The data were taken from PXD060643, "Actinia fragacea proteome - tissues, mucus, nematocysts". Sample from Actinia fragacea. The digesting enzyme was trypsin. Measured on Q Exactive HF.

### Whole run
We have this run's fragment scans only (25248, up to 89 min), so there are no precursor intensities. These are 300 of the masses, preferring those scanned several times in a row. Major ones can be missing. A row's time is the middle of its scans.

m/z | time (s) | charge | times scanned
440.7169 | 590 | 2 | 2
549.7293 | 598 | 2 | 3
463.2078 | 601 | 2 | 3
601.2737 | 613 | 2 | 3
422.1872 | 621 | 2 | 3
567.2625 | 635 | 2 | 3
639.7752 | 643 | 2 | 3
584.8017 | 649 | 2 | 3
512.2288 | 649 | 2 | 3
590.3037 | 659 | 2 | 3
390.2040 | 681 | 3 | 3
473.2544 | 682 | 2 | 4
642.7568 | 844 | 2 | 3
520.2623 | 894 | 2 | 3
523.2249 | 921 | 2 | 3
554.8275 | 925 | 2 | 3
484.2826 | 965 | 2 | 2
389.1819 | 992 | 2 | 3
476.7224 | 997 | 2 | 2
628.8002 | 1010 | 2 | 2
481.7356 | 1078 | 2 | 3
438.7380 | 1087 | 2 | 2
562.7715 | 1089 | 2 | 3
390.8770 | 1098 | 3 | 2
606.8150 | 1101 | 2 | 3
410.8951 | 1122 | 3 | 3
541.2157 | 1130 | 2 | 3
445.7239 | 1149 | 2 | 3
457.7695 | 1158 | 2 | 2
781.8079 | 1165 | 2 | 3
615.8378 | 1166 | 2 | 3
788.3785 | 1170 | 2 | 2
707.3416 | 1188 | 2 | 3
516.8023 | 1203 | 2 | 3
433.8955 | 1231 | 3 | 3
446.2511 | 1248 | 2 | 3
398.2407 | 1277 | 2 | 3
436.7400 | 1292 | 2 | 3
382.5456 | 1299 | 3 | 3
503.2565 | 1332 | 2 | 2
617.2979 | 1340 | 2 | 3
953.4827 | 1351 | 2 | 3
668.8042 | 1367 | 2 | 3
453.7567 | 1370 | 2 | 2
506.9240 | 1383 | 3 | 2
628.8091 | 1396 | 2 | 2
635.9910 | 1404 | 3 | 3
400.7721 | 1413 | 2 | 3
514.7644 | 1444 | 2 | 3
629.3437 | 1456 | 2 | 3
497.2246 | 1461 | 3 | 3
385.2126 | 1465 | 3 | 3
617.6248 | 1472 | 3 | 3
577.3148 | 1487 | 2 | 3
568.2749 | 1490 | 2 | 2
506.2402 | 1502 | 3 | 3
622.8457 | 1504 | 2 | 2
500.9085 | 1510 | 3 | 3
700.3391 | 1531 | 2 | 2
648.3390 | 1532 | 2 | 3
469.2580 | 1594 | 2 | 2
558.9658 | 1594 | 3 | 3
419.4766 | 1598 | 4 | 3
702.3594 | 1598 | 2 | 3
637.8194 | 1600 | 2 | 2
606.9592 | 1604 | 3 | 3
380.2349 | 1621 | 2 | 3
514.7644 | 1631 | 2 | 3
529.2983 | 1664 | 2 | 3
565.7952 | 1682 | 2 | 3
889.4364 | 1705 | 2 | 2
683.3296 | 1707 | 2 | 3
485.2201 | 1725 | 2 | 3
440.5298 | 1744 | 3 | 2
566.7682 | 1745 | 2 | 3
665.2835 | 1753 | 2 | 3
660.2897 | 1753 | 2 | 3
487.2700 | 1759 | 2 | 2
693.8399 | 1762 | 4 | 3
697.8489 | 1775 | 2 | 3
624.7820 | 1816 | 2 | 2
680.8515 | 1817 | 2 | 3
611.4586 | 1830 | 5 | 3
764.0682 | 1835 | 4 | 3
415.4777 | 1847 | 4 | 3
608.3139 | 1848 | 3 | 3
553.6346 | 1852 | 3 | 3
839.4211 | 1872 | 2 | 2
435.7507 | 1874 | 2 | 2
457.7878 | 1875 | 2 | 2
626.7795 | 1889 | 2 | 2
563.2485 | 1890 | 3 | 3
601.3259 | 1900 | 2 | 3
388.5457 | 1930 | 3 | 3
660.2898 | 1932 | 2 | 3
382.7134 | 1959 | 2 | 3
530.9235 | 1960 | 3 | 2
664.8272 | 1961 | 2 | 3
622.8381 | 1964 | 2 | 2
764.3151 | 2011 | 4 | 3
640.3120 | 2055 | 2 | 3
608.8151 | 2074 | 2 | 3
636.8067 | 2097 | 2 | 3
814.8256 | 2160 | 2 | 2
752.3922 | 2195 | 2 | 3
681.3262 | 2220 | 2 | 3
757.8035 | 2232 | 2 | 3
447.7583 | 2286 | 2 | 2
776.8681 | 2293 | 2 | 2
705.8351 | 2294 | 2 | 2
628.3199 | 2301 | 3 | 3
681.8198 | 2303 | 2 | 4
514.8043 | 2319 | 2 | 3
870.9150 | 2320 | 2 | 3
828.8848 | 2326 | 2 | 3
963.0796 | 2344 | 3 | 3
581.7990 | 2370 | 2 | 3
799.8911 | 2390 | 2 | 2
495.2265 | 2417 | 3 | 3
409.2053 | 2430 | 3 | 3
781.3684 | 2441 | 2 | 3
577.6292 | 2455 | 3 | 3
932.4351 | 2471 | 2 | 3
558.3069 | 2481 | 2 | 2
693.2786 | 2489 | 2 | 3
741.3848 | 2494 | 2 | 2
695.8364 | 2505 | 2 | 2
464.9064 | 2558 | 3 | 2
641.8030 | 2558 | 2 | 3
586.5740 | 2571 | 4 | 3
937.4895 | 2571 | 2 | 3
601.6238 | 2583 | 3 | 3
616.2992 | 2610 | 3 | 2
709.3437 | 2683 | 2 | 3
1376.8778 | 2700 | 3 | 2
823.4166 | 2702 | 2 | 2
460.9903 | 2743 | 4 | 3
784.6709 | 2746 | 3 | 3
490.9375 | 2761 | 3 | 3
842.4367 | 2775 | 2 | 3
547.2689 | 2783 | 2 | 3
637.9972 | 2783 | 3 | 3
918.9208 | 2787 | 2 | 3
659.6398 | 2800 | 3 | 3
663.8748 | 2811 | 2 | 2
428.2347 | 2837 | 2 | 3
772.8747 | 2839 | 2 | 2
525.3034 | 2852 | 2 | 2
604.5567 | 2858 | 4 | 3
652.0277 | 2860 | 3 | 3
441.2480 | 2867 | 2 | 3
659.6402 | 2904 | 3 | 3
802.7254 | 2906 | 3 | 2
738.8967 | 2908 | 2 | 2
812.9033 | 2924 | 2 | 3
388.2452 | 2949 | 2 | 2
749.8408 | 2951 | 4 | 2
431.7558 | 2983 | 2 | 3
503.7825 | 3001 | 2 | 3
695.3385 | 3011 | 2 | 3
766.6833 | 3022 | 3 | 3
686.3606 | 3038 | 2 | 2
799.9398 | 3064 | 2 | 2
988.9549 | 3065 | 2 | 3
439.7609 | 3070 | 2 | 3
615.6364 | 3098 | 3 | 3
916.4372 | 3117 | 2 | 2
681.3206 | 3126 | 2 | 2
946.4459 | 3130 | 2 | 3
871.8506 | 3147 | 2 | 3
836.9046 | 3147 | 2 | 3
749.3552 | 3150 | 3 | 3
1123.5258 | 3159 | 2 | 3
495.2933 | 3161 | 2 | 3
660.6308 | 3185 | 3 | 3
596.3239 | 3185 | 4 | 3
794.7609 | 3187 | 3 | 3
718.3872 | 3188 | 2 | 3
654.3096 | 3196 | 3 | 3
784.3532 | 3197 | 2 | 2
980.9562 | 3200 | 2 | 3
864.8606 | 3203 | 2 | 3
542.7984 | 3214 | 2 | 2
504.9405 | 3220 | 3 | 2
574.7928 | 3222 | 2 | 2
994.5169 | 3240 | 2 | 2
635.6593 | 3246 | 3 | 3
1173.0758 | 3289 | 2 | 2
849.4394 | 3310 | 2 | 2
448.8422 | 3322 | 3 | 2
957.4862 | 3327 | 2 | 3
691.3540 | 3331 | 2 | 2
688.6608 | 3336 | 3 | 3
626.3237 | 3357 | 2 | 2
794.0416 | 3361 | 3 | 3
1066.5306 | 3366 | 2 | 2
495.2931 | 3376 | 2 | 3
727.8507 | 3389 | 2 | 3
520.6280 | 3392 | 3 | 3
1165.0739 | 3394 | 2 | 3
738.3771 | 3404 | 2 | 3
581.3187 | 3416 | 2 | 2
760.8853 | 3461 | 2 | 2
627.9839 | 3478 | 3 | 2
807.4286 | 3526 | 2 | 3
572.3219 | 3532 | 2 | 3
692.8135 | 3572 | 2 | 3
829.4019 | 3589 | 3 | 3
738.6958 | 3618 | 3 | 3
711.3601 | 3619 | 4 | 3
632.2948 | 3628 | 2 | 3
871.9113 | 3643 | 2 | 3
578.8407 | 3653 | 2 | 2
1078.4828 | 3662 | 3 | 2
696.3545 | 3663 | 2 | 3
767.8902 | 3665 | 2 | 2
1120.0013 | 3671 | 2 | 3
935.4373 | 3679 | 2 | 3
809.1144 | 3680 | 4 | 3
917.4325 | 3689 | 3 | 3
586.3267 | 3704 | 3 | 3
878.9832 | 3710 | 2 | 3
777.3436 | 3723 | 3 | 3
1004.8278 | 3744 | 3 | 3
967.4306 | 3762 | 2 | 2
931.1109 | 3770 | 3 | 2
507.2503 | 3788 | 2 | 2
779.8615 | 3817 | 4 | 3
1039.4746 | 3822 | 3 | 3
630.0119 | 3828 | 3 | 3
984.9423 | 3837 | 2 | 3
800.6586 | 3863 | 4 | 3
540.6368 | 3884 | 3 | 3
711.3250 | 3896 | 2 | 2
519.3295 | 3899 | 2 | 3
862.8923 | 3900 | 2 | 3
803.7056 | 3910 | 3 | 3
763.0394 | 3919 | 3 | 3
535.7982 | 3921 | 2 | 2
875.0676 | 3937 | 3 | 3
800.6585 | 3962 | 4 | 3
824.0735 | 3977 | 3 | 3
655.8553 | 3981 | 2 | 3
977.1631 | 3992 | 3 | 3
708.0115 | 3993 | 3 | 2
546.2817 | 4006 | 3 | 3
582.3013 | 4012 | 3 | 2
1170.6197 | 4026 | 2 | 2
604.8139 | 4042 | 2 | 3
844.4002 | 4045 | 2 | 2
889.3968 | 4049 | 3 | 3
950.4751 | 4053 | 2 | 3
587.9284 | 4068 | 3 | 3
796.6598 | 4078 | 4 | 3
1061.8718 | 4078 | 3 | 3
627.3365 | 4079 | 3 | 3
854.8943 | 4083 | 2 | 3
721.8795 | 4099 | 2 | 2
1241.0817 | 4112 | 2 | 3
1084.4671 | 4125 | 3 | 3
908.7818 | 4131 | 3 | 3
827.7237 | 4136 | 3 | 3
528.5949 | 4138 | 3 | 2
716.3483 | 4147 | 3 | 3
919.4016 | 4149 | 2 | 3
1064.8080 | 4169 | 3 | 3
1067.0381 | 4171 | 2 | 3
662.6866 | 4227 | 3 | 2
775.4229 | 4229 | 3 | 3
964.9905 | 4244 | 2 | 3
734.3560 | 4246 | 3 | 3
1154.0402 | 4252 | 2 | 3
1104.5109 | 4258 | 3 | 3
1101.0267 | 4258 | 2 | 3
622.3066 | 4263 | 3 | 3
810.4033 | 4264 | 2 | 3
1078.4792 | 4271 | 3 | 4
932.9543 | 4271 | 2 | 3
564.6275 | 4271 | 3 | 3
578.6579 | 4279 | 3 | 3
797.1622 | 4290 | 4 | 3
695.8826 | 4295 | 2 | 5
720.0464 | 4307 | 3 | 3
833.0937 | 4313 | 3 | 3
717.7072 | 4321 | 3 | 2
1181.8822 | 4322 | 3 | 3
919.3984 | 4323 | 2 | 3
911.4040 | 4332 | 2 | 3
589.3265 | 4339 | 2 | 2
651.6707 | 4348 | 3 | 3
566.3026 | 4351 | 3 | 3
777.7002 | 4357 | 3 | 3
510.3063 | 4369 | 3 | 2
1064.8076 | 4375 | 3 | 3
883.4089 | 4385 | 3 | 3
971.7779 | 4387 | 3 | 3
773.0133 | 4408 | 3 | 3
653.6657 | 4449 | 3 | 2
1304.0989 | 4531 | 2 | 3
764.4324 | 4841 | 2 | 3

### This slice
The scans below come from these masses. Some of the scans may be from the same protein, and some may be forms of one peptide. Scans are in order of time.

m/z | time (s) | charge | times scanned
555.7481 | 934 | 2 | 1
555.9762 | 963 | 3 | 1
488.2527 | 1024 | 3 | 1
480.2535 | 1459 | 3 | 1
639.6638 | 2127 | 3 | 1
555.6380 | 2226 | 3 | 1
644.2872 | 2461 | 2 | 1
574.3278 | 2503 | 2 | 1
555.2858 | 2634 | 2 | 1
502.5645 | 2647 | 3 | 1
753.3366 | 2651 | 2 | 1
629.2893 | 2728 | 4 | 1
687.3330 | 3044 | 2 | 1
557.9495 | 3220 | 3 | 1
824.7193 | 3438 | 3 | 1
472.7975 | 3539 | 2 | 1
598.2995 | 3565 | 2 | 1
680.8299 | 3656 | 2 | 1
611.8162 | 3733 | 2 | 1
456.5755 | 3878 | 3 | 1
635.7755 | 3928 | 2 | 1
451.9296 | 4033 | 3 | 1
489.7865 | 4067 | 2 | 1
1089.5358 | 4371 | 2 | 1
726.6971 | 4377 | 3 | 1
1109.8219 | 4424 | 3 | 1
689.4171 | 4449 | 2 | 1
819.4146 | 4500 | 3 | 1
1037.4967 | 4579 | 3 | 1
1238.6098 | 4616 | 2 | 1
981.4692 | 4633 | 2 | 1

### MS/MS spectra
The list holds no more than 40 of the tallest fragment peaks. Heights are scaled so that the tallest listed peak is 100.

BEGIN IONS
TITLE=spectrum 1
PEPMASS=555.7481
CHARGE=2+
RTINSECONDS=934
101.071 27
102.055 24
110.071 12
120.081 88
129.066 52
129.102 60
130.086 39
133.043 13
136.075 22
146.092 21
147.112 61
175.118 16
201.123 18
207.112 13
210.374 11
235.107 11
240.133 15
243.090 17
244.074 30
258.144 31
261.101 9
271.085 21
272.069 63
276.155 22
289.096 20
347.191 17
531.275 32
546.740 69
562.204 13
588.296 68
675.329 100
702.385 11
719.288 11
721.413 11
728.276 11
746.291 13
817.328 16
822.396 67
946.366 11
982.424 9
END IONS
Assignment: QC(cam)FSGPSAEK
Estimated probability: 0.99
Alternatives: none in contention
Peak labels: 101.07 [a1+], 102.06 [Imm-E], 120.08 [Imm-F], 129.10 [y1-H2O+], 130.09 [y1-NH3+], 133.04 [Imm-C(cam)], 147.11 [y1+], 207.11 [int. FS-CO], 235.11 [int. FS], 258.14 [y2-H2O+], 261.10 [a2+], 271.09 [b2-H2O+], 272.07 [b2-NH3+], 276.16 [y2+], 289.10 [b2+], 347.19 [y3+], 531.28 [y5+], 546.74 [precursor-H2O++], 562.20 [b5-H2O+], 588.30 [y6+], 675.33 [y7+], 746.29 [b7-H2O+], 817.33 [b8-H2O+], 822.40 [y8+], 946.37 [b9-H2O+], 982.42 [y9+]

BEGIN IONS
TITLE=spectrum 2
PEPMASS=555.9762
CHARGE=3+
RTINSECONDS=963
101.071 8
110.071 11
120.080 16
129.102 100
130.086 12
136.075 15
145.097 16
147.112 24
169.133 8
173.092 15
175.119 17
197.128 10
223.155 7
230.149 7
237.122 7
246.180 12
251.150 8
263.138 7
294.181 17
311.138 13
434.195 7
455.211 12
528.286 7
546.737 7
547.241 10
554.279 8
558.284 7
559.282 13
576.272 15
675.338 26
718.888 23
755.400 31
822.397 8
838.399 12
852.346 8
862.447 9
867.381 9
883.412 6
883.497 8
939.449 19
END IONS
Assignment: TKPVEEVKPVPAESR
Estimated probability: 0.90
Alternatives: none in contention
Peak labels: 175.12 [y1+], 230.15 [b2+], 559.28 [y5+], 718.89 [y13++], 755.40 [y7+], 883.50 [y8+]
Probable co-eluting peptide: TATYVNTEGR/2 at m/z 556.27, with 173.09 [b2+], 576.27 [y5+], 675.34 [y6+], 838.40 [y7+], 939.45 [y8+]

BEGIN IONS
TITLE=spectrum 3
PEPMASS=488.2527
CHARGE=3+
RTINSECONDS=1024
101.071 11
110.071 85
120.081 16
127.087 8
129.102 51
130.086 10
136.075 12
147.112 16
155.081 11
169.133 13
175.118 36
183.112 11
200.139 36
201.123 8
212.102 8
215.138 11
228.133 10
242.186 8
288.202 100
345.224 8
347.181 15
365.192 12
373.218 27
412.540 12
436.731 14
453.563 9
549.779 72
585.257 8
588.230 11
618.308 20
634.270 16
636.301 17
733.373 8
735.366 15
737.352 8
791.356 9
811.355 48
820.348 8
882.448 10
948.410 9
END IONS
Assignment: NLHPETRPDDLR
Estimated probability: 0.85
Alternatives: none in contention
Peak labels: 110.07 [Imm-H], 175.12 [y1+], 200.14 [a2+], 228.13 [b2+], 288.20 [y2+], 347.18 [b3-H2O+], 365.19 [b3+], 412.54 [y10+++], 436.73 [y7++], 549.78 [y9++], 618.31 [y10++], 636.30 [b11-NH3++]

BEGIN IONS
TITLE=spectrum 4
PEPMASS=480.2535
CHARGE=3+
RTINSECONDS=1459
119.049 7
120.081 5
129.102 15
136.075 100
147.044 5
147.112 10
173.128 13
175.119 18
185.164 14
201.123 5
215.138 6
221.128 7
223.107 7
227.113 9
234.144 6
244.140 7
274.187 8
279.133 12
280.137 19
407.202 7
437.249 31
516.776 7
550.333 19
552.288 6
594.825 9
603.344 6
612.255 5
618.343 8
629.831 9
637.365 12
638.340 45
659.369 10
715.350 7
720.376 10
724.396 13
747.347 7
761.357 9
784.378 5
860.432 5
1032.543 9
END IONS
Assignment: YSRPPNSSLYVR
Estimated probability: 0.99
Alternatives: none in contention
Peak labels: 136.08 [Imm-Y], 173.13 [int. SL-CO], 175.12 [y1+], 201.12 [int. SL], 223.11 [a2+], 244.14 [int. SR], 274.19 [y2+], 407.20 [b3+], 437.25 [y3+], 516.78 [y9++], 550.33 [y4+], 594.83 [y10++], 629.83 [y11-NH3++], 637.37 [y5+], 638.34 [y11++], 715.35 [b6+], 724.40 [y6+], 784.38 [b7-H2O+], 1032.54 [y9+]

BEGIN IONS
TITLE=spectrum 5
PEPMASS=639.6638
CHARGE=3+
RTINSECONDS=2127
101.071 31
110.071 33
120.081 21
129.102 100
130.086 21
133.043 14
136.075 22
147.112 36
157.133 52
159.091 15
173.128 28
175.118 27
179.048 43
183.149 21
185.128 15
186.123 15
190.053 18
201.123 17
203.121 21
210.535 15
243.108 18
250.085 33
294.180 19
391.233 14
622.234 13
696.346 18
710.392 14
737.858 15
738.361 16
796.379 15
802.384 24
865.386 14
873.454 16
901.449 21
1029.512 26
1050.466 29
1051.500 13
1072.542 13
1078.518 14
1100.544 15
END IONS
Assignment: AIQNVTTSSSAFHQALNK
Estimated probability: 0.60
Alternatives: none in contention
Peak labels: 101.07 [Imm-Q], 110.07 [Imm-H], 120.08 [Imm-F], 129.10 [y1-H2O+], 130.09 [y1-NH3+], 147.11 [y1+], 157.13 [a2+], 185.13 [b2+], 696.35 [y13++], 710.39 [y6+]

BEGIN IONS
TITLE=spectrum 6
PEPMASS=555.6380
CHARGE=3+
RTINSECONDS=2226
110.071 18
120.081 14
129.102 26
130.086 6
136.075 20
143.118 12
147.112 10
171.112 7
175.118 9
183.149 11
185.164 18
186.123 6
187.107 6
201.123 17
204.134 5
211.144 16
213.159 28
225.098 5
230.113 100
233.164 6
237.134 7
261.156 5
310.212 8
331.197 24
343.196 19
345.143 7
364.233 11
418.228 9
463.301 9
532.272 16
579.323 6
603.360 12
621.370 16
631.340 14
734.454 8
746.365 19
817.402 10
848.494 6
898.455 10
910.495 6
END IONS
Assignment: LIHVSALNADVNSPSK
Estimated probability: 0.99
Alternatives: none in contention
Peak labels: 110.07 [Imm-H], 129.10 [y1-H2O+], 130.09 [y1-NH3+], 147.11 [y1+], 331.20 [y3+], 364.23 [b3+], 418.23 [y4+], 463.30 [b4+], 532.27 [y5+], 603.36 [b6-H2O+], 621.37 [b6+], 631.34 [y6+], 734.45 [b7+], 746.37 [y7+], 817.40 [y8+], 848.49 [b8+]

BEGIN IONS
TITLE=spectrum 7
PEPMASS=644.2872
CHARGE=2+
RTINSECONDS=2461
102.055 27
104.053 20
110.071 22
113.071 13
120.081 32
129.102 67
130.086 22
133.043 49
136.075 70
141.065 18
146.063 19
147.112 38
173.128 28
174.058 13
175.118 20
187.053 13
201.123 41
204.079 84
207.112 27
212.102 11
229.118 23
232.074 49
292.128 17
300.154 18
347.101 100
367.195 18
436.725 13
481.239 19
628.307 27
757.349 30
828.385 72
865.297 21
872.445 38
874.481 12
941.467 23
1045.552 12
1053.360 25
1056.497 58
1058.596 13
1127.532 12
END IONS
Assignment: C(cam)ADLAEFNGYK
Estimated probability: 0.99
Alternatives: none in contention
Peak labels: 102.06 [Imm-E], 120.08 [Imm-F], 129.10 [y1-H2O+], 130.09 [y1-NH3+], 133.04 [a1+], 136.08 [Imm-Y], 147.11 [y1+], 201.12 [int. DL-CO], 204.08 [a2+], 229.12 [int. DL], 232.07 [b2+], 300.15 [int. ADL], 347.10 [b3+], 367.20 [y3+], 481.24 [y4+], 628.31 [y5+], 757.35 [y6+], 828.39 [y7+], 941.47 [y8+], 1056.50 [y9+], 1127.53 [y10+]

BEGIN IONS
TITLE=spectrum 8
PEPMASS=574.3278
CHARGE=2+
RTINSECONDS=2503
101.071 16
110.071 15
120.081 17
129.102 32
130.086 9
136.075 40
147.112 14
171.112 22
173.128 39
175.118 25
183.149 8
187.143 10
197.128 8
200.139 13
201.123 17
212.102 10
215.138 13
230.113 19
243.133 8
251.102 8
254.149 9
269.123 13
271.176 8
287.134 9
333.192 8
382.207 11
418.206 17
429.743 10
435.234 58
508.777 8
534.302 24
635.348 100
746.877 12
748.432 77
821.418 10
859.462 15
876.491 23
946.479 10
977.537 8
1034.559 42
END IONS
Assignment: IGTQLTVPYR
Estimated probability: 0.99
Alternatives: none in contention
Peak labels: 101.07 [Imm-Q], 136.08 [Imm-Y], 171.11 [b2+], 173.13 [int. TV-CO], 175.12 [y1+], 187.14 [int. LT-CO], 197.13 [int. VP], 201.12 [int. TV], 212.10 [int. TQ-H2O], 215.14 [int. LT], 230.11 [int. TQ], 254.15 [b3-H2O+], 269.12 [int. GTQ-H2O], 287.13 [int. GTQ], 382.21 [b4-H2O+], 418.21 [y3-NH3+], 429.74 [y7-H2O++], 435.23 [y3+], 508.78 [y9-H2O++], 534.30 [y4+], 635.35 [y5+], 748.43 [y6+], 859.46 [y7-NH3+], 876.49 [y7+], 977.54 [y8+], 1034.56 [y9+]

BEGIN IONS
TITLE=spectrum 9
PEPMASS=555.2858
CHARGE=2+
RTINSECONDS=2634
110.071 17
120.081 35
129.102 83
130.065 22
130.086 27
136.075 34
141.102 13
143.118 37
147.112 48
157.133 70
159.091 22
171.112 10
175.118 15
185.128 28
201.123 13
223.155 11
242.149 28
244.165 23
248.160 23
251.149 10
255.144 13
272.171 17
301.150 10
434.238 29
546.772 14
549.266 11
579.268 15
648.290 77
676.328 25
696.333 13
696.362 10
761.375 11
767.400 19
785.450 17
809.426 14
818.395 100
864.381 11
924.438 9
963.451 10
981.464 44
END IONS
Assignment: TAAGIFEC(cam)LK
Estimated probability: 0.80
Alternatives: none in contention
Peak labels: 120.08 [Imm-F], 129.10 [y1-H2O+], 130.09 [y1-NH3+], 147.11 [y1+], 301.15 [b4+], 546.77 [precursor-NH3++], 549.27 [y4+], 696.33 [y5+], 809.43 [y6+], 963.45 [b9+]

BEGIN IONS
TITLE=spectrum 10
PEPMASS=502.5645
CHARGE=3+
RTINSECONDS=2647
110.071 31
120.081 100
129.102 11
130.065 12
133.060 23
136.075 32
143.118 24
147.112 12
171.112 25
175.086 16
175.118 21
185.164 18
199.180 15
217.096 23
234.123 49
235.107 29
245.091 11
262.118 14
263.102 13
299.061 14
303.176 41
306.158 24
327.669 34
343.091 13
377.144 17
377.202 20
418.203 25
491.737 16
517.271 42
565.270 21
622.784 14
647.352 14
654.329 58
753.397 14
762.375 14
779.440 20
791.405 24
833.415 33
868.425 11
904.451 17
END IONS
Assignment: NFDFNDVHVDGAR
Estimated probability: 0.99
Alternatives: none in contention
Peak labels: 110.07 [Imm-H], 120.08 [Imm-F], 175.12 [y1+], 234.12 [a2+], 235.11 [int. FD-CO], 245.09 [b2-NH3+], 262.12 [b2+], 263.10 [int. FD], 303.18 [y3+], 327.67 [y6++], 377.14 [b3+], 377.20 [y7++], 418.20 [y4+], 491.74 [y9++], 517.27 [y5+], 565.27 [y10++], 622.78 [y11++], 654.33 [y6+], 753.40 [y7+], 868.43 [y8+]
Probable co-eluting peptide: VAADLIDMR/2 at m/z 502.26, with 171.11 [b2+], 306.16 [y2+], 647.35 [y5+], 762.38 [y6+], 833.42 [y7+], 904.45 [y8+]

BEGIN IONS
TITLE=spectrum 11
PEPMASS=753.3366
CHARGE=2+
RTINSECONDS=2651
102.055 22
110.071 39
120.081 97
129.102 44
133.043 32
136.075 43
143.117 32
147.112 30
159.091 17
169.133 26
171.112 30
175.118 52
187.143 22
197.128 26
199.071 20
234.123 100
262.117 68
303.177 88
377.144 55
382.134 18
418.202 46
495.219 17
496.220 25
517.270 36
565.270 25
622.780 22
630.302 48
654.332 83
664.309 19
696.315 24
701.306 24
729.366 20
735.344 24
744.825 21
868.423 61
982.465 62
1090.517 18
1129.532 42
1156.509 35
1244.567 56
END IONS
Same neutral mass as scan 10, in a different charge state and at about the same time. Shared peaks include scan 10's y1+, y3+, y4+, y5+, y6+, y8+, y10++ and y11++.
Assignment: NFDFNDVHVDGAR
Estimated probability: 0.90
Alternatives: none in contention
Peak labels: 110.07 [Imm-H], 120.08 [Imm-F], 175.12 [y1+], 234.12 [a2+], 262.12 [b2+], 303.18 [y3+], 377.14 [b3+], 418.20 [y4+], 517.27 [y5+], 565.27 [y10++], 622.78 [y11++], 654.33 [y6+], 696.32 [y12++], 744.83 [precursor-NH3++], 868.42 [y8+], 982.47 [y9+], 1129.53 [y10+], 1244.57 [y11+]

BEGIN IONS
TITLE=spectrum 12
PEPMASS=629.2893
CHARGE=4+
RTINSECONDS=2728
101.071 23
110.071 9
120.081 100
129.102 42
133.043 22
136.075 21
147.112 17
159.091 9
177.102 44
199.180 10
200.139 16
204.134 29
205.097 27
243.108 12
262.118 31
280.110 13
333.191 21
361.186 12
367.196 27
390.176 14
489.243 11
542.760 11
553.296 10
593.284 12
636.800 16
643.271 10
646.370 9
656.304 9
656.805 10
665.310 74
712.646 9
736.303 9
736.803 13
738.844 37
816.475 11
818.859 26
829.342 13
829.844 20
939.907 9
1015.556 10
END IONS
Assignment: GFGVQFGGQC(cam)FGSTGAHHESVYGK
Estimated probability: 0.99
Alternatives: none in contention
Peak labels: 101.07 [Imm-Q], 110.07 [Imm-H], 120.08 [Imm-F], 129.10 [y1-H2O+], 133.04 [Imm-C(cam)], 136.08 [Imm-Y], 147.11 [y1+], 177.10 [a2+], 204.13 [y2+], 205.10 [b2+], 243.11 [int. GGQ], 262.12 [b3+], 333.19 [a4+], 361.19 [b4+], 367.20 [y3+], 390.18 [int. QFGG], 489.24 [b5+], 542.76 [y10++], 553.30 [y5+], 593.28 [y11++], 636.80 [y12++], 656.30 [y13-H2O++], 656.81 [y13-H2O++ M+1], 665.31 [y13++], 738.84 [y14++], 818.86 [y15++], 939.91 [y18++]

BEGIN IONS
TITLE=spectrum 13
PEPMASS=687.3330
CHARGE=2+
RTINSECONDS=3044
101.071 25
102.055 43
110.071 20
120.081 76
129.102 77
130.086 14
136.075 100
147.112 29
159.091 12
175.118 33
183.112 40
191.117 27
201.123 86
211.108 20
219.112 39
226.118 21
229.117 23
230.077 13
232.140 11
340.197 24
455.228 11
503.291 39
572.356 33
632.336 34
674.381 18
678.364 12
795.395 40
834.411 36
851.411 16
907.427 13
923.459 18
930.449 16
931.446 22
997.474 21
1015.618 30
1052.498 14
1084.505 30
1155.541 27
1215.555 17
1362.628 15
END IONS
Assignment: FAASYC(cam)SIIEGR
Estimated probability: 0.99
Alternatives: none in contention
Peak labels: 102.06 [Imm-E], 120.08 [Imm-F], 136.08 [Imm-Y], 175.12 [y1+], 191.12 [a2+], 219.11 [b2+], 232.14 [y2+], 674.38 [y6+], 834.41 [y7+], 997.47 [y8+], 1084.51 [y9+], 1155.54 [y10+]

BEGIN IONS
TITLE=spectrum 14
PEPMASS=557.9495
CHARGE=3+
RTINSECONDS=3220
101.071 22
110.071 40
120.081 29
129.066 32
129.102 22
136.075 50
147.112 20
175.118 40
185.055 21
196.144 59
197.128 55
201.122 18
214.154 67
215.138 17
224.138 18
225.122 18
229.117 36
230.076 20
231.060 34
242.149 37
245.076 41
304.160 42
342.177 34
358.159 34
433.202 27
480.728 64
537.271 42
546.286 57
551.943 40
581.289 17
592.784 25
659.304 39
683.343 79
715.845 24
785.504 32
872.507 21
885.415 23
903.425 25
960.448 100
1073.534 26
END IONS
Assignment: QILDELGGYHLEER
Estimated probability: 0.99
Alternatives: none in contention
Peak labels: 101.07 [a1+], 110.07 [Imm-H], 136.08 [Imm-Y], 175.12 [y1+], 201.12 [int. LD-CO], 214.15 [a2+], 224.14 [b2-H2O+], 225.12 [b2-NH3+], 229.12 [int. LD], 242.15 [b2+], 245.08 [int. DE], 304.16 [y2+], 342.18 [y5++], 358.16 [int. LDE], 433.20 [y3+], 480.73 [y8++], 537.27 [y9++], 546.29 [y4+], 551.94 [precursor-H2O+++], 581.29 [b5-H2O+], 592.78 [y10-H2O++], 659.30 [y11++], 683.34 [y5+], 715.85 [y12++], 885.42 [y7-H2O+], 903.43 [y7+], 960.45 [y8+], 1073.53 [y9+]

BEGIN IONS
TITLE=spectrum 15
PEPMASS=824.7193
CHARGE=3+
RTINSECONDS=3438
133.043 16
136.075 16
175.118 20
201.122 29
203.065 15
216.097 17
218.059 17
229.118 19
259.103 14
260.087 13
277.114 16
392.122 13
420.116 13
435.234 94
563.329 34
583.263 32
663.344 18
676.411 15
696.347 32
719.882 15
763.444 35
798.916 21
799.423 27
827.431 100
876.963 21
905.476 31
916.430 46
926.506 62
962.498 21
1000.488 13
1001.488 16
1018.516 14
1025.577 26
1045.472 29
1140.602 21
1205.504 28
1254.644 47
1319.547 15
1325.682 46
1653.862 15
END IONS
Assignment: SDGC(cam)ENGVGGTLANDVYSLKPYR
Estimated probability: 0.99
Alternatives: none in contention
Peak labels: 133.04 [Imm-C(cam)], 136.08 [Imm-Y], 175.12 [y1+], 201.12 [int. SL], 203.07 [b2+], 216.10 [int. GGT], 218.06 [int. GC(cam)], 260.09 [b3+], 392.12 [a4+], 420.12 [b4+], 435.23 [y3+], 563.33 [y4+], 663.34 [y11++], 676.41 [y5+], 719.88 [y12++], 763.44 [y6+], 798.92 [y14++], 799.42 [y14++ M+1], 827.43 [y15++], 876.96 [y16++], 905.48 [y17++], 926.51 [y7+], 962.50 [y18++], 1025.58 [y8+], 1140.60 [y9+], 1254.64 [y10+], 1325.68 [y11+], 1653.86 [y15+]

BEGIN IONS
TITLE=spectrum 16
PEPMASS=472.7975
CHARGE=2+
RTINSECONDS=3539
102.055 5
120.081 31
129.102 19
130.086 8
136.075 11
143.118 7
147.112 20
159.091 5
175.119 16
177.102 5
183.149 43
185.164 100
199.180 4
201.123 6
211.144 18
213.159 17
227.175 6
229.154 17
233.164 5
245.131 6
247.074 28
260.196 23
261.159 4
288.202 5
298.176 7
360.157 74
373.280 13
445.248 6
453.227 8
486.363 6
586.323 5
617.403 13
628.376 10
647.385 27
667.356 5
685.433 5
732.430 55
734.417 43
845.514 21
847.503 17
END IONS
Assignment: VIDMLIIK
Estimated probability: 0.99
Alternatives: none in contention
Peak labels: 129.10 [y1-H2O+], 130.09 [y1-NH3+], 147.11 [y1+], 185.16 [a2+], 213.16 [b2+], 260.20 [y2+], 360.16 [int. IDM], 373.28 [y3+], 486.36 [y4+], 617.40 [y5+], 732.43 [y6+], 845.51 [y7+]

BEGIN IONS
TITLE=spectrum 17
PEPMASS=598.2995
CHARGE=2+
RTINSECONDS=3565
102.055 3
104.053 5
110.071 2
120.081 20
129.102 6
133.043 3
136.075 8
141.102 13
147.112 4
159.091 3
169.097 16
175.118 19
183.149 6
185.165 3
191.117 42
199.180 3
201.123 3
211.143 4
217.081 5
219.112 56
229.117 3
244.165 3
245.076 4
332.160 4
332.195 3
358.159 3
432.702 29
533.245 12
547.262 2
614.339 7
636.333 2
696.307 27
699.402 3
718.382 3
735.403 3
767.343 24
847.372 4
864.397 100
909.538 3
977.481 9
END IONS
Assignment: AFLPAYGWDR
Estimated probability: 0.99
Alternatives: none in contention
Peak labels: 120.08 [Imm-F], 136.08 [Imm-Y], 141.10 [int. PA-CO], 159.09 [Imm-W], 169.10 [int. PA], 175.12 [y1+], 183.15 [int. LP-CO], 191.12 [a2+], 211.14 [int. LP], 219.11 [b2+], 332.16 [int. PAY], 332.20 [b3+], 432.70 [y7++], 533.25 [y4+], 696.31 [y5+], 767.34 [y6+], 847.37 [y7-NH3+], 864.40 [y7+], 977.48 [y8+]

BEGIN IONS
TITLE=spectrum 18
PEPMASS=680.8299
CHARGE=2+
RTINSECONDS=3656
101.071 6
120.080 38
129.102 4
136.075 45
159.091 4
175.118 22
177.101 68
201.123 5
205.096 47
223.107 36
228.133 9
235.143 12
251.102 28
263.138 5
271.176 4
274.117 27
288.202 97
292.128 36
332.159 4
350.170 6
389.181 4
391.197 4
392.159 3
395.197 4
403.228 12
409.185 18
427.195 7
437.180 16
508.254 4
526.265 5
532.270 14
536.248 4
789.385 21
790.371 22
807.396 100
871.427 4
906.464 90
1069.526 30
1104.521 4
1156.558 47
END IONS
Assignment: GFSYVQFEDIR
Estimated probability: 0.99
Alternatives: none in contention
Peak labels: 101.07 [Imm-Q], 120.08 [Imm-F], 136.08 [Imm-Y], 175.12 [y1+], 177.10 [a2+], 205.10 [b2+], 223.11 [int. SY-CO], 228.13 [int. VQ], 235.14 [int. YV-CO], 251.10 [int. SY], 263.14 [int. YV], 271.18 [y2-NH3+], 274.12 [b3-H2O+], 288.20 [y2+], 292.13 [b3+], 332.16 [int. SYV-H2O], 350.17 [int. SYV], 391.20 [int. YVQ], 395.20 [y6-H2O++], 403.23 [y3+], 437.18 [b4-H2O+], 526.27 [y8-H2O++], 532.27 [y4+], 536.25 [b5-H2O+], 789.39 [y6-H2O+], 790.37 [y6-NH3+], 807.40 [y6+], 906.46 [y7+], 1069.53 [y8+], 1156.56 [y9+]

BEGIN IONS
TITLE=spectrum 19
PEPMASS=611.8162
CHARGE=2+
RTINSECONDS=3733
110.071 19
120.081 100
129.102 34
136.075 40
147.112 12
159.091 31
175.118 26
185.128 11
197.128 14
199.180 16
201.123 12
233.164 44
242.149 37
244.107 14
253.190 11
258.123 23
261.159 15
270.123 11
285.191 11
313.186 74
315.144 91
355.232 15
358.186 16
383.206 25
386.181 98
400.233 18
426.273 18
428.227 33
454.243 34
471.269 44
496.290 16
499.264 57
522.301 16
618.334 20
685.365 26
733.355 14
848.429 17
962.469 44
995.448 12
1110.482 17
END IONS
Assignment: FLNYYAYLR
Estimated probability: 0.99
Alternatives: none in contention
Peak labels: 120.08 [Imm-F], 136.08 [Imm-Y], 175.12 [y1+], 233.16 [a2+], 261.16 [b2+], 522.30 [y4+], 685.37 [y5+], 848.43 [y6+], 962.47 [y7+]

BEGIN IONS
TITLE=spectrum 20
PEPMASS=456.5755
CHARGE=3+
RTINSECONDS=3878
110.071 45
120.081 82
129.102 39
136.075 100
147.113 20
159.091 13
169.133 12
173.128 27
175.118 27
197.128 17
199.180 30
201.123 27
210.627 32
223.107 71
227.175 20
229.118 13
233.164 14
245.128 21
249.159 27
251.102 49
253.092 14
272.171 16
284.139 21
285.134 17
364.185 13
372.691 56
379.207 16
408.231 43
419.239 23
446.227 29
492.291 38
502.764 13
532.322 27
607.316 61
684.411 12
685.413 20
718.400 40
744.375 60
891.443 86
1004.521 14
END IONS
Assignment: ISYIFHDIFGR
Estimated probability: 0.99
Alternatives: none in contention
Peak labels: 110.07 [Imm-H], 120.08 [Imm-F], 136.08 [Imm-Y], 173.13 [a2+], 175.12 [y1+], 201.12 [b2+], 223.11 [int. SY-CO], 229.12 [int. DI], 251.10 [int. SY], 253.09 [int. HD], 285.13 [int. FH], 364.19 [b3+], 372.69 [y6++], 379.21 [y3+], 446.23 [y7++], 492.29 [y4+], 502.76 [y8++], 607.32 [y5+], 744.38 [y6+], 891.44 [y7+], 1004.52 [y8+]

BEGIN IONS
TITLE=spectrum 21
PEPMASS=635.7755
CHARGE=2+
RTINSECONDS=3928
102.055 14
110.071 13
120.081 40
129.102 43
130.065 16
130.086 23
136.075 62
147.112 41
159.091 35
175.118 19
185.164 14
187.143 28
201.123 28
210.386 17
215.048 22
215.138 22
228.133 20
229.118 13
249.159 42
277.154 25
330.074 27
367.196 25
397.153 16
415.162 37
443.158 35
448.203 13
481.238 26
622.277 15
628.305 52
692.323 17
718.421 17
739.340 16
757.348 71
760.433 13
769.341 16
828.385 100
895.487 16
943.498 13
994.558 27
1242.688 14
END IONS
Compared with scan 7, the neutral mass is about 17.02 Da lighter. The peaks in common include that scan's y1+, y3+, y4+, y5+, y6+ and y7+. Shifted by that mass: that scan's b2+ to 215.05, b3+ to 330.07.
Assignment: C(pyrocam)ADLAEFNGYK
Estimated probability: 0.75
Alternatives: none in contention
Peak labels: 102.06 [Imm-E], 120.08 [Imm-F], 129.10 [y1-H2O+], 130.09 [y1-NH3+], 136.08 [Imm-Y], 147.11 [y1+], 201.12 [int. DL-CO], 215.05 [b2+], 229.12 [int. DL], 330.07 [b3+], 367.20 [y3+], 415.16 [a4+], 443.16 [b4+], 481.24 [y4+], 628.31 [y5+], 739.34 [y6-H2O+], 757.35 [y6+], 828.39 [y7+]

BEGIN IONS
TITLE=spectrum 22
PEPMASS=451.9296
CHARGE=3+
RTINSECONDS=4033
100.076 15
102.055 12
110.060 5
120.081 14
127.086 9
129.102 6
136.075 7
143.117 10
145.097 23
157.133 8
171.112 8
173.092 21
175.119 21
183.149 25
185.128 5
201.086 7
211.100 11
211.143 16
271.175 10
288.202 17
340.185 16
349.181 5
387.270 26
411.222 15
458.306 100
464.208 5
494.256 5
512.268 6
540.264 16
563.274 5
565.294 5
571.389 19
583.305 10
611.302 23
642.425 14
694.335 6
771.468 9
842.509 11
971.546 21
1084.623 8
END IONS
Assignment: ATPLEAEAIAVLR
Estimated probability: 0.99
Alternatives: none in contention
Peak labels: 102.06 [Imm-E], 143.12 [int. AV-CO], 145.10 [a2+], 157.13 [int. AI-CO], 171.11 [int. AV], 173.09 [b2+], 175.12 [y1+], 183.15 [int. PL-CO], 185.13 [int. AI], 201.09 [int. EA], 211.14 [int. PL], 271.18 [y2-NH3+], 288.20 [y2+], 340.19 [int. PLE], 387.27 [y3+], 411.22 [int. PLEA], 458.31 [y4+], 494.26 [b5-H2O+], 512.27 [b5+], 540.26 [int. PLEAE], 565.29 [b6-H2O+], 571.39 [y5+], 583.31 [b6+], 611.30 [int. PLEAEA], 642.43 [y6+], 694.34 [b7-H2O+], 771.47 [y7+], 842.51 [y8+], 971.55 [y9+], 1084.62 [y10+]

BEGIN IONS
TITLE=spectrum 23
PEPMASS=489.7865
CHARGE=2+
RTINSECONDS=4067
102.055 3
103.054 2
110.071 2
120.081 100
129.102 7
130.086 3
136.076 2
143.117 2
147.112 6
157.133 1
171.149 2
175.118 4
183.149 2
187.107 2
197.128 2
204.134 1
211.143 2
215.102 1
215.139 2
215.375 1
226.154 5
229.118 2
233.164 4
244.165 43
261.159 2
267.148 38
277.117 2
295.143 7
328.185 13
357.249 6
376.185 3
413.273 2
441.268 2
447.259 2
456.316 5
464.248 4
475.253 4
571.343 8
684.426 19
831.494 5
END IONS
Assignment: FFIDVLPK
Estimated probability: 0.99
Alternatives: none in contention
Peak labels: 120.08 [Imm-F], 129.10 [y1-H2O+], 130.09 [y1-NH3+], 147.11 [y1+], 183.15 [int. LP-CO], 187.11 [int. DV-CO], 211.14 [int. LP], 215.10 [int. DV], 226.15 [y2-H2O+], 229.12 [int. ID], 233.16 [int. FI-CO], 244.17 [y2+], 261.16 [int. FI], 267.15 [a2+], 295.14 [b2+], 328.19 [int. IDV], 357.25 [y3+], 376.19 [int. FID], 441.27 [int. IDVL], 456.32 [y4+], 475.25 [int. FIDV], 571.34 [y5+], 684.43 [y6+], 831.49 [y7+]

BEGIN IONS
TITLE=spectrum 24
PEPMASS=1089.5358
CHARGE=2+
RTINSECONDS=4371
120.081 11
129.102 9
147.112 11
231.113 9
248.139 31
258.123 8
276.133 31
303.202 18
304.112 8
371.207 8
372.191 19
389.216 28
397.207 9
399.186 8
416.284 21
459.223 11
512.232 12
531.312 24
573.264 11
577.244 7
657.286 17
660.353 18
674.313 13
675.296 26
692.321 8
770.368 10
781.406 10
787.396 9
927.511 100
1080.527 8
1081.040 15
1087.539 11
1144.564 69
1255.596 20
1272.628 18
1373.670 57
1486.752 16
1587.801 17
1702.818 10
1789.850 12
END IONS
Assignment: QFLSDTLTQGC(cam)PGLEDLGVK
Estimated probability: 0.99
Alternatives: none in contention
Peak labels: 120.08 [Imm-F], 129.10 [y1-H2O+], 147.11 [y1+], 248.14 [a2+], 258.12 [b2-H2O+], 276.13 [b2+], 303.20 [y3+], 304.11 [int. SDT], 371.21 [b3-H2O+], 372.19 [b3-NH3+], 389.22 [b3+], 397.21 [int. PGLE], 416.28 [y4+], 459.22 [b4-NH3+], 512.23 [int. PGLED], 531.31 [y5+], 573.26 [b5-H2O+], 660.35 [y6+], 674.31 [b6-H2O+], 675.30 [b6-NH3+], 692.32 [b6+], 787.40 [b7-H2O+], 927.51 [y9+], 1080.53 [precursor-H2O++], 1087.54 [y10+], 1144.56 [y11+], 1255.60 [y12-NH3+], 1272.63 [y12+], 1373.67 [y13+], 1486.75 [y14+], 1587.80 [y15+], 1702.82 [y16+], 1789.85 [y17+]

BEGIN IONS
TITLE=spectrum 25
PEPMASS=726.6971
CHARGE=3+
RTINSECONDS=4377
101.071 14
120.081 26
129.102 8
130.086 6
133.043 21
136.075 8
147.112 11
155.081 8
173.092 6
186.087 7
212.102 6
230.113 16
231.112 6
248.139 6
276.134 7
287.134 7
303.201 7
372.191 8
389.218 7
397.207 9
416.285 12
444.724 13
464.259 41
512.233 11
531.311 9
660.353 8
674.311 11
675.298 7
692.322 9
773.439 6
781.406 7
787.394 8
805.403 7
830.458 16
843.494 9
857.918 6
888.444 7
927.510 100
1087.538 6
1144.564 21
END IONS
Same neutral mass as scan 24, in a different charge state and at about the same time. Shared peaks include that scan's y1+, y3+, y4+, y5+, y6+, y9+, y10+ and y11+.
Assignment: QFLSDTLTQGC(cam)PGLEDLGVK
Estimated probability: 0.99
Alternatives: none in contention
Peak labels: 101.07 [a1+], 120.08 [Imm-F], 129.10 [y1-H2O+], 130.09 [y1-NH3+], 133.04 [Imm-C(cam)], 147.11 [y1+], 155.08 [int. PG], 186.09 [int. QG], 212.10 [int. TQ-H2O], 230.11 [int. TQ], 248.14 [a2+], 276.13 [b2+], 287.13 [int. TQG], 303.20 [y3+], 372.19 [b3-NH3+], 389.22 [b3+], 397.21 [int. PGLE], 416.29 [y4+], 464.26 [y9++], 512.23 [int. PGLED], 531.31 [y5+], 660.35 [y6+], 674.31 [b6-H2O+], 675.30 [b6-NH3+], 692.32 [b6+], 773.44 [y7+], 787.39 [b7-H2O+], 805.40 [b7+], 830.46 [y8+], 888.44 [b8-H2O+], 927.51 [y9+], 1087.54 [y10+], 1144.56 [y11+]

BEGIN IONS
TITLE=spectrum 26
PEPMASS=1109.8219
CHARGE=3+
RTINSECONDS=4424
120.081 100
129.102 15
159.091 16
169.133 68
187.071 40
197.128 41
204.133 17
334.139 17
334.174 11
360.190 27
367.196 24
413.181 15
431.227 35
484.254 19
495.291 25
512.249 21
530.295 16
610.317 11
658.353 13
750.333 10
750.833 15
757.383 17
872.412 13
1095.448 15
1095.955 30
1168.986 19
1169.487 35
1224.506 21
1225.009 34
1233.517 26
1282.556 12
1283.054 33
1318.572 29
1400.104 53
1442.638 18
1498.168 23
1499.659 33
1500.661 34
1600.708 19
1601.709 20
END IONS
Assignment: EGFPVYAVQFGGEC(cam)WTGPESEQDFDKYGK
Estimated probability: 0.99
Alternatives: none in contention
Peak labels: 120.08 [Imm-F], 129.10 [y1-H2O+], 159.09 [Imm-W], 169.13 [int. PV-CO], 187.07 [b2+], 197.13 [int. PV], 204.13 [y2+], 334.14 [b3+], 334.17 [int. VYA], 360.19 [int. PVY], 367.20 [y3+], 413.18 [b4-H2O+], 431.23 [int. PVYA], 495.29 [y4+], 512.25 [b5-H2O+], 530.30 [int. PVYAV], 610.32 [y5+], 658.35 [int. PVYAVQ], 750.33 [y13++], 750.83 [y13++ M+1], 757.38 [y6+], 872.41 [y7+], 1095.45 [y19++], 1095.96 [y19++ M+1], 1168.99 [y20++], 1169.49 [y20++ M+1], 1224.51 [y21-NH3++], 1225.01 [y21-NH3++ M+1], 1282.56 [y22++], 1283.05 [y22++ M+1], 1442.64 [y12+], 1499.66 [y13+], 1500.66 [y13+ M+1], 1600.71 [y14+], 1601.71 [y14+ M+1]

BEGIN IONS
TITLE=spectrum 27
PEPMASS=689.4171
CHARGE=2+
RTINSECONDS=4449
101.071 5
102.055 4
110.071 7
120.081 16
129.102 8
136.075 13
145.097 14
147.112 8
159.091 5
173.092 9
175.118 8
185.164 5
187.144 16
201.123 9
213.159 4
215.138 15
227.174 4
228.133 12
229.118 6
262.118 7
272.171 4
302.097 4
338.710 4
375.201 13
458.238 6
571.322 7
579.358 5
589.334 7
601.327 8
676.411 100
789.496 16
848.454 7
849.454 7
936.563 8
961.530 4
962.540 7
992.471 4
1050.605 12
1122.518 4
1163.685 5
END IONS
Assignment: TILNFIPPPIPR
Estimated probability: 0.99
Alternatives: none in contention
Peak labels: 120.08 [Imm-F], 175.12 [y1+], 187.14 [a2+], 215.14 [b2+], 227.17 [int. IL], 228.13 [int. LN], 262.12 [int. NF], 272.17 [y2+], 338.71 [y6++], 375.20 [int. LNF], 571.32 [b5-H2O+], 579.36 [y5+], 589.33 [b5+], 676.41 [y6+], 789.50 [y7+], 936.56 [y8+], 1050.61 [y9+], 1163.69 [y10+]

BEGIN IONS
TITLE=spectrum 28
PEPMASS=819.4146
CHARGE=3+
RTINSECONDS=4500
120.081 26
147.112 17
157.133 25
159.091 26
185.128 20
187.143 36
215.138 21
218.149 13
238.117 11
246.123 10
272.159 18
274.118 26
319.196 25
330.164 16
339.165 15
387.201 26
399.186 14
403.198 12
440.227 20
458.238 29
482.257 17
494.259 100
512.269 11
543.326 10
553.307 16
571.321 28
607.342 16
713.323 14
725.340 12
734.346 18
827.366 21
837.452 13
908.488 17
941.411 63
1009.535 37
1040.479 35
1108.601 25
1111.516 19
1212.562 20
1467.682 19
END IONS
Assignment: AISWLIGTFPSATAVNNC(cam)AYTAK
Estimated probability: 0.99
Alternatives: none in contention
Peak labels: 120.08 [Imm-F], 147.11 [y1+], 157.13 [a2+], 159.09 [Imm-W], 185.13 [b2+], 218.15 [y2+], 246.12 [int. SW-CO], 272.16 [b3+], 274.12 [int. SW], 319.20 [y3+], 387.20 [int. ISW], 403.20 [int. GTFP], 440.23 [b4-H2O+], 458.24 [b4+], 482.26 [y4+], 543.33 [a5+], 571.32 [b5+], 713.32 [y6+], 725.34 [y14-H2O++], 734.35 [y14++], 827.37 [y7+], 941.41 [y8+], 1040.48 [y9+], 1111.52 [y10+], 1212.56 [y11+], 1467.68 [y14+]

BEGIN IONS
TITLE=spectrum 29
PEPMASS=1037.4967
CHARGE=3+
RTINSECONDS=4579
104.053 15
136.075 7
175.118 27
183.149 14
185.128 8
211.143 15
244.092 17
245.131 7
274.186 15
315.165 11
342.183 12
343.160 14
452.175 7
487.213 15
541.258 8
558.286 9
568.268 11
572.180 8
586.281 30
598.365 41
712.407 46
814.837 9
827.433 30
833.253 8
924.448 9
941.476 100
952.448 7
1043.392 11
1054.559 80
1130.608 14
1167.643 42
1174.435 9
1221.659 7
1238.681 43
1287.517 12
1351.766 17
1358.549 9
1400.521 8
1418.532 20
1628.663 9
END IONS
Assignment: GADVNLPDEDDC(cam)TPLM(ox)IAILNDNPNLVR
Estimated probability: 0.50
Alternatives: GADVNLP(ox)DEDDC(cam)TPLMIAILNDNPNLVR, 0.40
Peak labels for the leading candidate: 104.05 [Imm-M], 175.12 [y1+], 183.15 [int. LP-CO], 185.13 [int. IA], 211.14 [int. LP], 244.09 [b3+], 274.19 [y2+], 315.17 [a4+], 343.16 [b4+], 572.18 [int. PDEDD], 598.37 [y5+], 712.41 [y6+], 827.43 [y7+], 924.45 [y8-NH3+], 941.48 [y8+], 1054.56 [y9+], 1167.64 [y10+], 1221.66 [y11-NH3+], 1238.68 [y11+], 1351.77 [y12+]

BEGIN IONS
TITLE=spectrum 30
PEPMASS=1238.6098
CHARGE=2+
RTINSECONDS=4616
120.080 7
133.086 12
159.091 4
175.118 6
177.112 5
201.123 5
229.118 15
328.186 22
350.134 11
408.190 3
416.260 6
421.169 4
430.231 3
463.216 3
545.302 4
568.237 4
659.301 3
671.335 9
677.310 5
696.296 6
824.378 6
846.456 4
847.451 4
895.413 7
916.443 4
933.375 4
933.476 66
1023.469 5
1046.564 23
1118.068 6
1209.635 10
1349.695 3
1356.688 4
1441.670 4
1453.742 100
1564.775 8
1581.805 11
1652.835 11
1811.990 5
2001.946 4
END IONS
Assignment: DLVFSDFAQPFYLPQYEQIR
Estimated probability: 0.99
Alternatives: none in contention
Peak labels: 120.08 [Imm-F], 175.12 [y1+], 201.12 [a2+], 229.12 [b2+], 328.19 [b3+], 350.13 [int. FSD], 408.19 [int. PFY], 416.26 [y3+], 421.17 [int. QYE], 545.30 [y4+], 659.30 [b6-H2O+], 677.31 [b6+], 824.38 [b7+], 895.41 [b8+], 916.44 [y7-NH3+], 933.48 [y7+], 1023.47 [b9+], 1046.56 [y8+], 1356.69 [y10+], 1453.74 [y11+], 1564.78 [y12-NH3+], 1581.81 [y12+], 1652.84 [y13+], 2001.95 [y16+]

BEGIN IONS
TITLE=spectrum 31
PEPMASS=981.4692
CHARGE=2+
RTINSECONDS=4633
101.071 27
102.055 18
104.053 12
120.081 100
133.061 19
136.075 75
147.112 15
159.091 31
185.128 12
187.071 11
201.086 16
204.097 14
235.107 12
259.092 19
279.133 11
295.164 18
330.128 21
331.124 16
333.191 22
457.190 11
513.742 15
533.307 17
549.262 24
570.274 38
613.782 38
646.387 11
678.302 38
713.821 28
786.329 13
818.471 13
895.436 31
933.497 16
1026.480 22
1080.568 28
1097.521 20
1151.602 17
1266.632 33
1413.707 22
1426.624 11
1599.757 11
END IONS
Assignment: FSQDAFDAFDTALSLWK
Estimated probability: 0.99
Alternatives: none in contention
Peak labels: 101.07 [Imm-Q], 120.08 [Imm-F], 147.11 [y1+], 159.09 [Imm-W], 185.13 [int. AL], 187.07 [int. DA], 235.11 [b2+], 331.12 [int. SQD], 333.19 [y2+], 533.31 [y4+], 646.39 [y5+], 818.47 [y7+], 933.50 [y8+], 1080.57 [y9+], 1151.60 [y10+], 1266.63 [y11+], 1413.71 [y12+], 1599.76 [y14+]

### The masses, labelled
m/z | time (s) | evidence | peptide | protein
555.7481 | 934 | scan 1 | QC(cam)FSGPSAEK | Uncharacterized protein LOC116308716 (A0A6P8JFB5)
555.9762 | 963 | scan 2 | TKPVEEVKPVPAESR | Eukaryotic translation initiation factor 4B-like isoform X1 (A0A6P8I5I8)
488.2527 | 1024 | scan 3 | NLHPETRPDDLR | Serine/arginine-rich splicing factor 10 (A0A6P8IZL3)
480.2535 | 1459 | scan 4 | YSRPPNSSLYVR | Serine/arginine-rich splicing factor 10 (A0A6P8IZL3)
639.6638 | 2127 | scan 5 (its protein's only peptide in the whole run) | AIQNVTTSSSAFHQALNK (uncertain) | Brain-specific angiogenesis inhibitor 1-associated protein 2-like protein 2 (A0A6P8HML9), if the peptide is right (rests on one peptide)
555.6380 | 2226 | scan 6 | LIHVSALNADVNSPSK | NADH dehydrogenase [ubiquinone] 1 alpha subcomplex subunit 9, mitochondrial (A0A6P8JF47)
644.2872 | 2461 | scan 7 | C(cam)ADLAEFNGYK | Uncharacterized protein LOC116308716 (A0A6P8JFB5)
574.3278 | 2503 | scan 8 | IGTQLTVPYR | NADH dehydrogenase [ubiquinone] 1 alpha subcomplex subunit 9, mitochondrial (A0A6P8JF47)
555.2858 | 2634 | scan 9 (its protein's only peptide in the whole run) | TAAGIFEC(cam)LK (uncertain) | BRO1 domain-containing protein BROX-like (A0A6P8IAX6), if the peptide is right (rests on one peptide)
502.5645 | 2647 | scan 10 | NFDFNDVHVDGAR | NADH dehydrogenase [ubiquinone] 1 alpha subcomplex subunit 9, mitochondrial (A0A6P8JF47)
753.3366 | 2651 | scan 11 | NFDFNDVHVDGAR | NADH dehydrogenase [ubiquinone] 1 alpha subcomplex subunit 9, mitochondrial (A0A6P8JF47)
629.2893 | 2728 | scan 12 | GFGVQFGGQC(cam)FGSTGAHHESVYGK | Uncharacterized protein LOC116308716 (A0A6P8JFB5)
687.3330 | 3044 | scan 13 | FAASYC(cam)SIIEGR | dynamin GTPase (A0A6P8J084)
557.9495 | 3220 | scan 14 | QILDELGGYHLEER | Guanylate cyclase (A0A6P8HXB2)
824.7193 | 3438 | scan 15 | SDGC(cam)ENGVGGTLANDVYSLKPYR | Uncharacterized protein LOC116308716 (A0A6P8JFB5)
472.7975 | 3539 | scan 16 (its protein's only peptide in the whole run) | VIDMLIIK | NADH dehydrogenase [ubiquinone] 1 alpha subcomplex subunit 6 (A0A6P8J0K1) (rests on one peptide)
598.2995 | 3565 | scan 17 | AFLPAYGWDR | Guanylate cyclase (A0A6P8HXB2)
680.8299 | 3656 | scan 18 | GFSYVQFEDIR | Serine/arginine-rich splicing factor 10 (A0A6P8IZL3)
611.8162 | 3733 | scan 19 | FLNYYAYLR | NADH dehydrogenase [ubiquinone] 1 alpha subcomplex subunit 9, mitochondrial (A0A6P8JF47)
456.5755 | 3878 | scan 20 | ISYIFHDIFGR | dynamin GTPase (A0A6P8J084)
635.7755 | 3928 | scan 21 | C(pyrocam)ADLAEFNGYK (uncertain) | Uncharacterized protein LOC116308716 (A0A6P8JFB5), if the peptide is right
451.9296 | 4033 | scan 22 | ATPLEAEAIAVLR | NADH dehydrogenase [ubiquinone] 1 alpha subcomplex subunit 9, mitochondrial (A0A6P8JF47)
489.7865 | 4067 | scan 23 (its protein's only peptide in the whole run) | FFIDVLPK | Uncharacterized protein LOC116300220 (A0A6P8IA06) (rests on one peptide)
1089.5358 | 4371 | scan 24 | QFLSDTLTQGC(cam)PGLEDLGVK | NADH dehydrogenase [ubiquinone] 1 alpha subcomplex subunit 9, mitochondrial (A0A6P8JF47)
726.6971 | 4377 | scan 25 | QFLSDTLTQGC(cam)PGLEDLGVK | NADH dehydrogenase [ubiquinone] 1 alpha subcomplex subunit 9, mitochondrial (A0A6P8JF47)
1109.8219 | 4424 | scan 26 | EGFPVYAVQFGGEC(cam)WTGPESEQDFDKYGK | Uncharacterized protein LOC116308716 (A0A6P8JFB5)
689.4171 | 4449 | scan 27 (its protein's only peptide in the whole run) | TILNFIPPPIPR | Uncharacterized protein LOC116299586 isoform X1 (A0A6P8I7W5) (rests on one peptide)
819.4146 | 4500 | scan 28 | AISWLIGTFPSATAVNNC(cam)AYTAK | Uncharacterized protein LOC116308716 (A0A6P8JFB5)
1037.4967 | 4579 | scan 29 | GADVNLPDEDDC(cam)TPLM(ox)IAILNDNPNLVR (site uncertain) | Myotrophin-like (A0A6P8J7R4)
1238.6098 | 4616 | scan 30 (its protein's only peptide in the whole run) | DLVFSDFAQPFYLPQYEQIR | Uncharacterized protein LOC116303545 (A0A6P8IPJ7) (rests on one peptide)
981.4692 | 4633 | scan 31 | FSQDAFDAFDTALSLWK | Uncharacterized protein LOC116288082 (A0A6P8H5D8)

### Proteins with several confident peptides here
- Scans 1, 7, 12, 15, 26 and 28: 6 peptides of Uncharacterized protein LOC116308716 (LOC116308716, A0A6P8JFB5, Actinia tenebrosa). These scans cover residues 63-73, 82-91, 158-209, 222-244 and 250-273 of its 296 residues. Scan 21 may belong here too.
- Scans 3, 4 and 18: 3 peptides of Serine/arginine-rich splicing factor 10 (LOC116305439, A0A6P8IZL3, Actinia tenebrosa). These scans cover residues 4-27 and 52-62 of its 222 residues.
- Scans 6, 8, 10, 11, 19, 22, 24 and 25: 6 peptides of NADH dehydrogenase [ubiquinone] 1 alpha subcomplex subunit 9, mitochondrial (LOC116308660, A0A6P8JF47, Actinia tenebrosa). These scans cover residues 68-77, 130-142, 156-171, 205-213 and 315-347 of its 372 residues.
- Scans 13 and 20: 2 peptides of dynamin GTPase (LOC116306865, A0A6P8J084, Actinia tenebrosa). These scans cover residues 369-380 and 395-405 of its 743 residues.
- Scans 14 and 17: 2 peptides of Guanylate cyclase (LOC116296150, A0A6P8HXB2, Actinia tenebrosa). These scans cover residues 174-183 and 1013-1026 of its 1067 residues.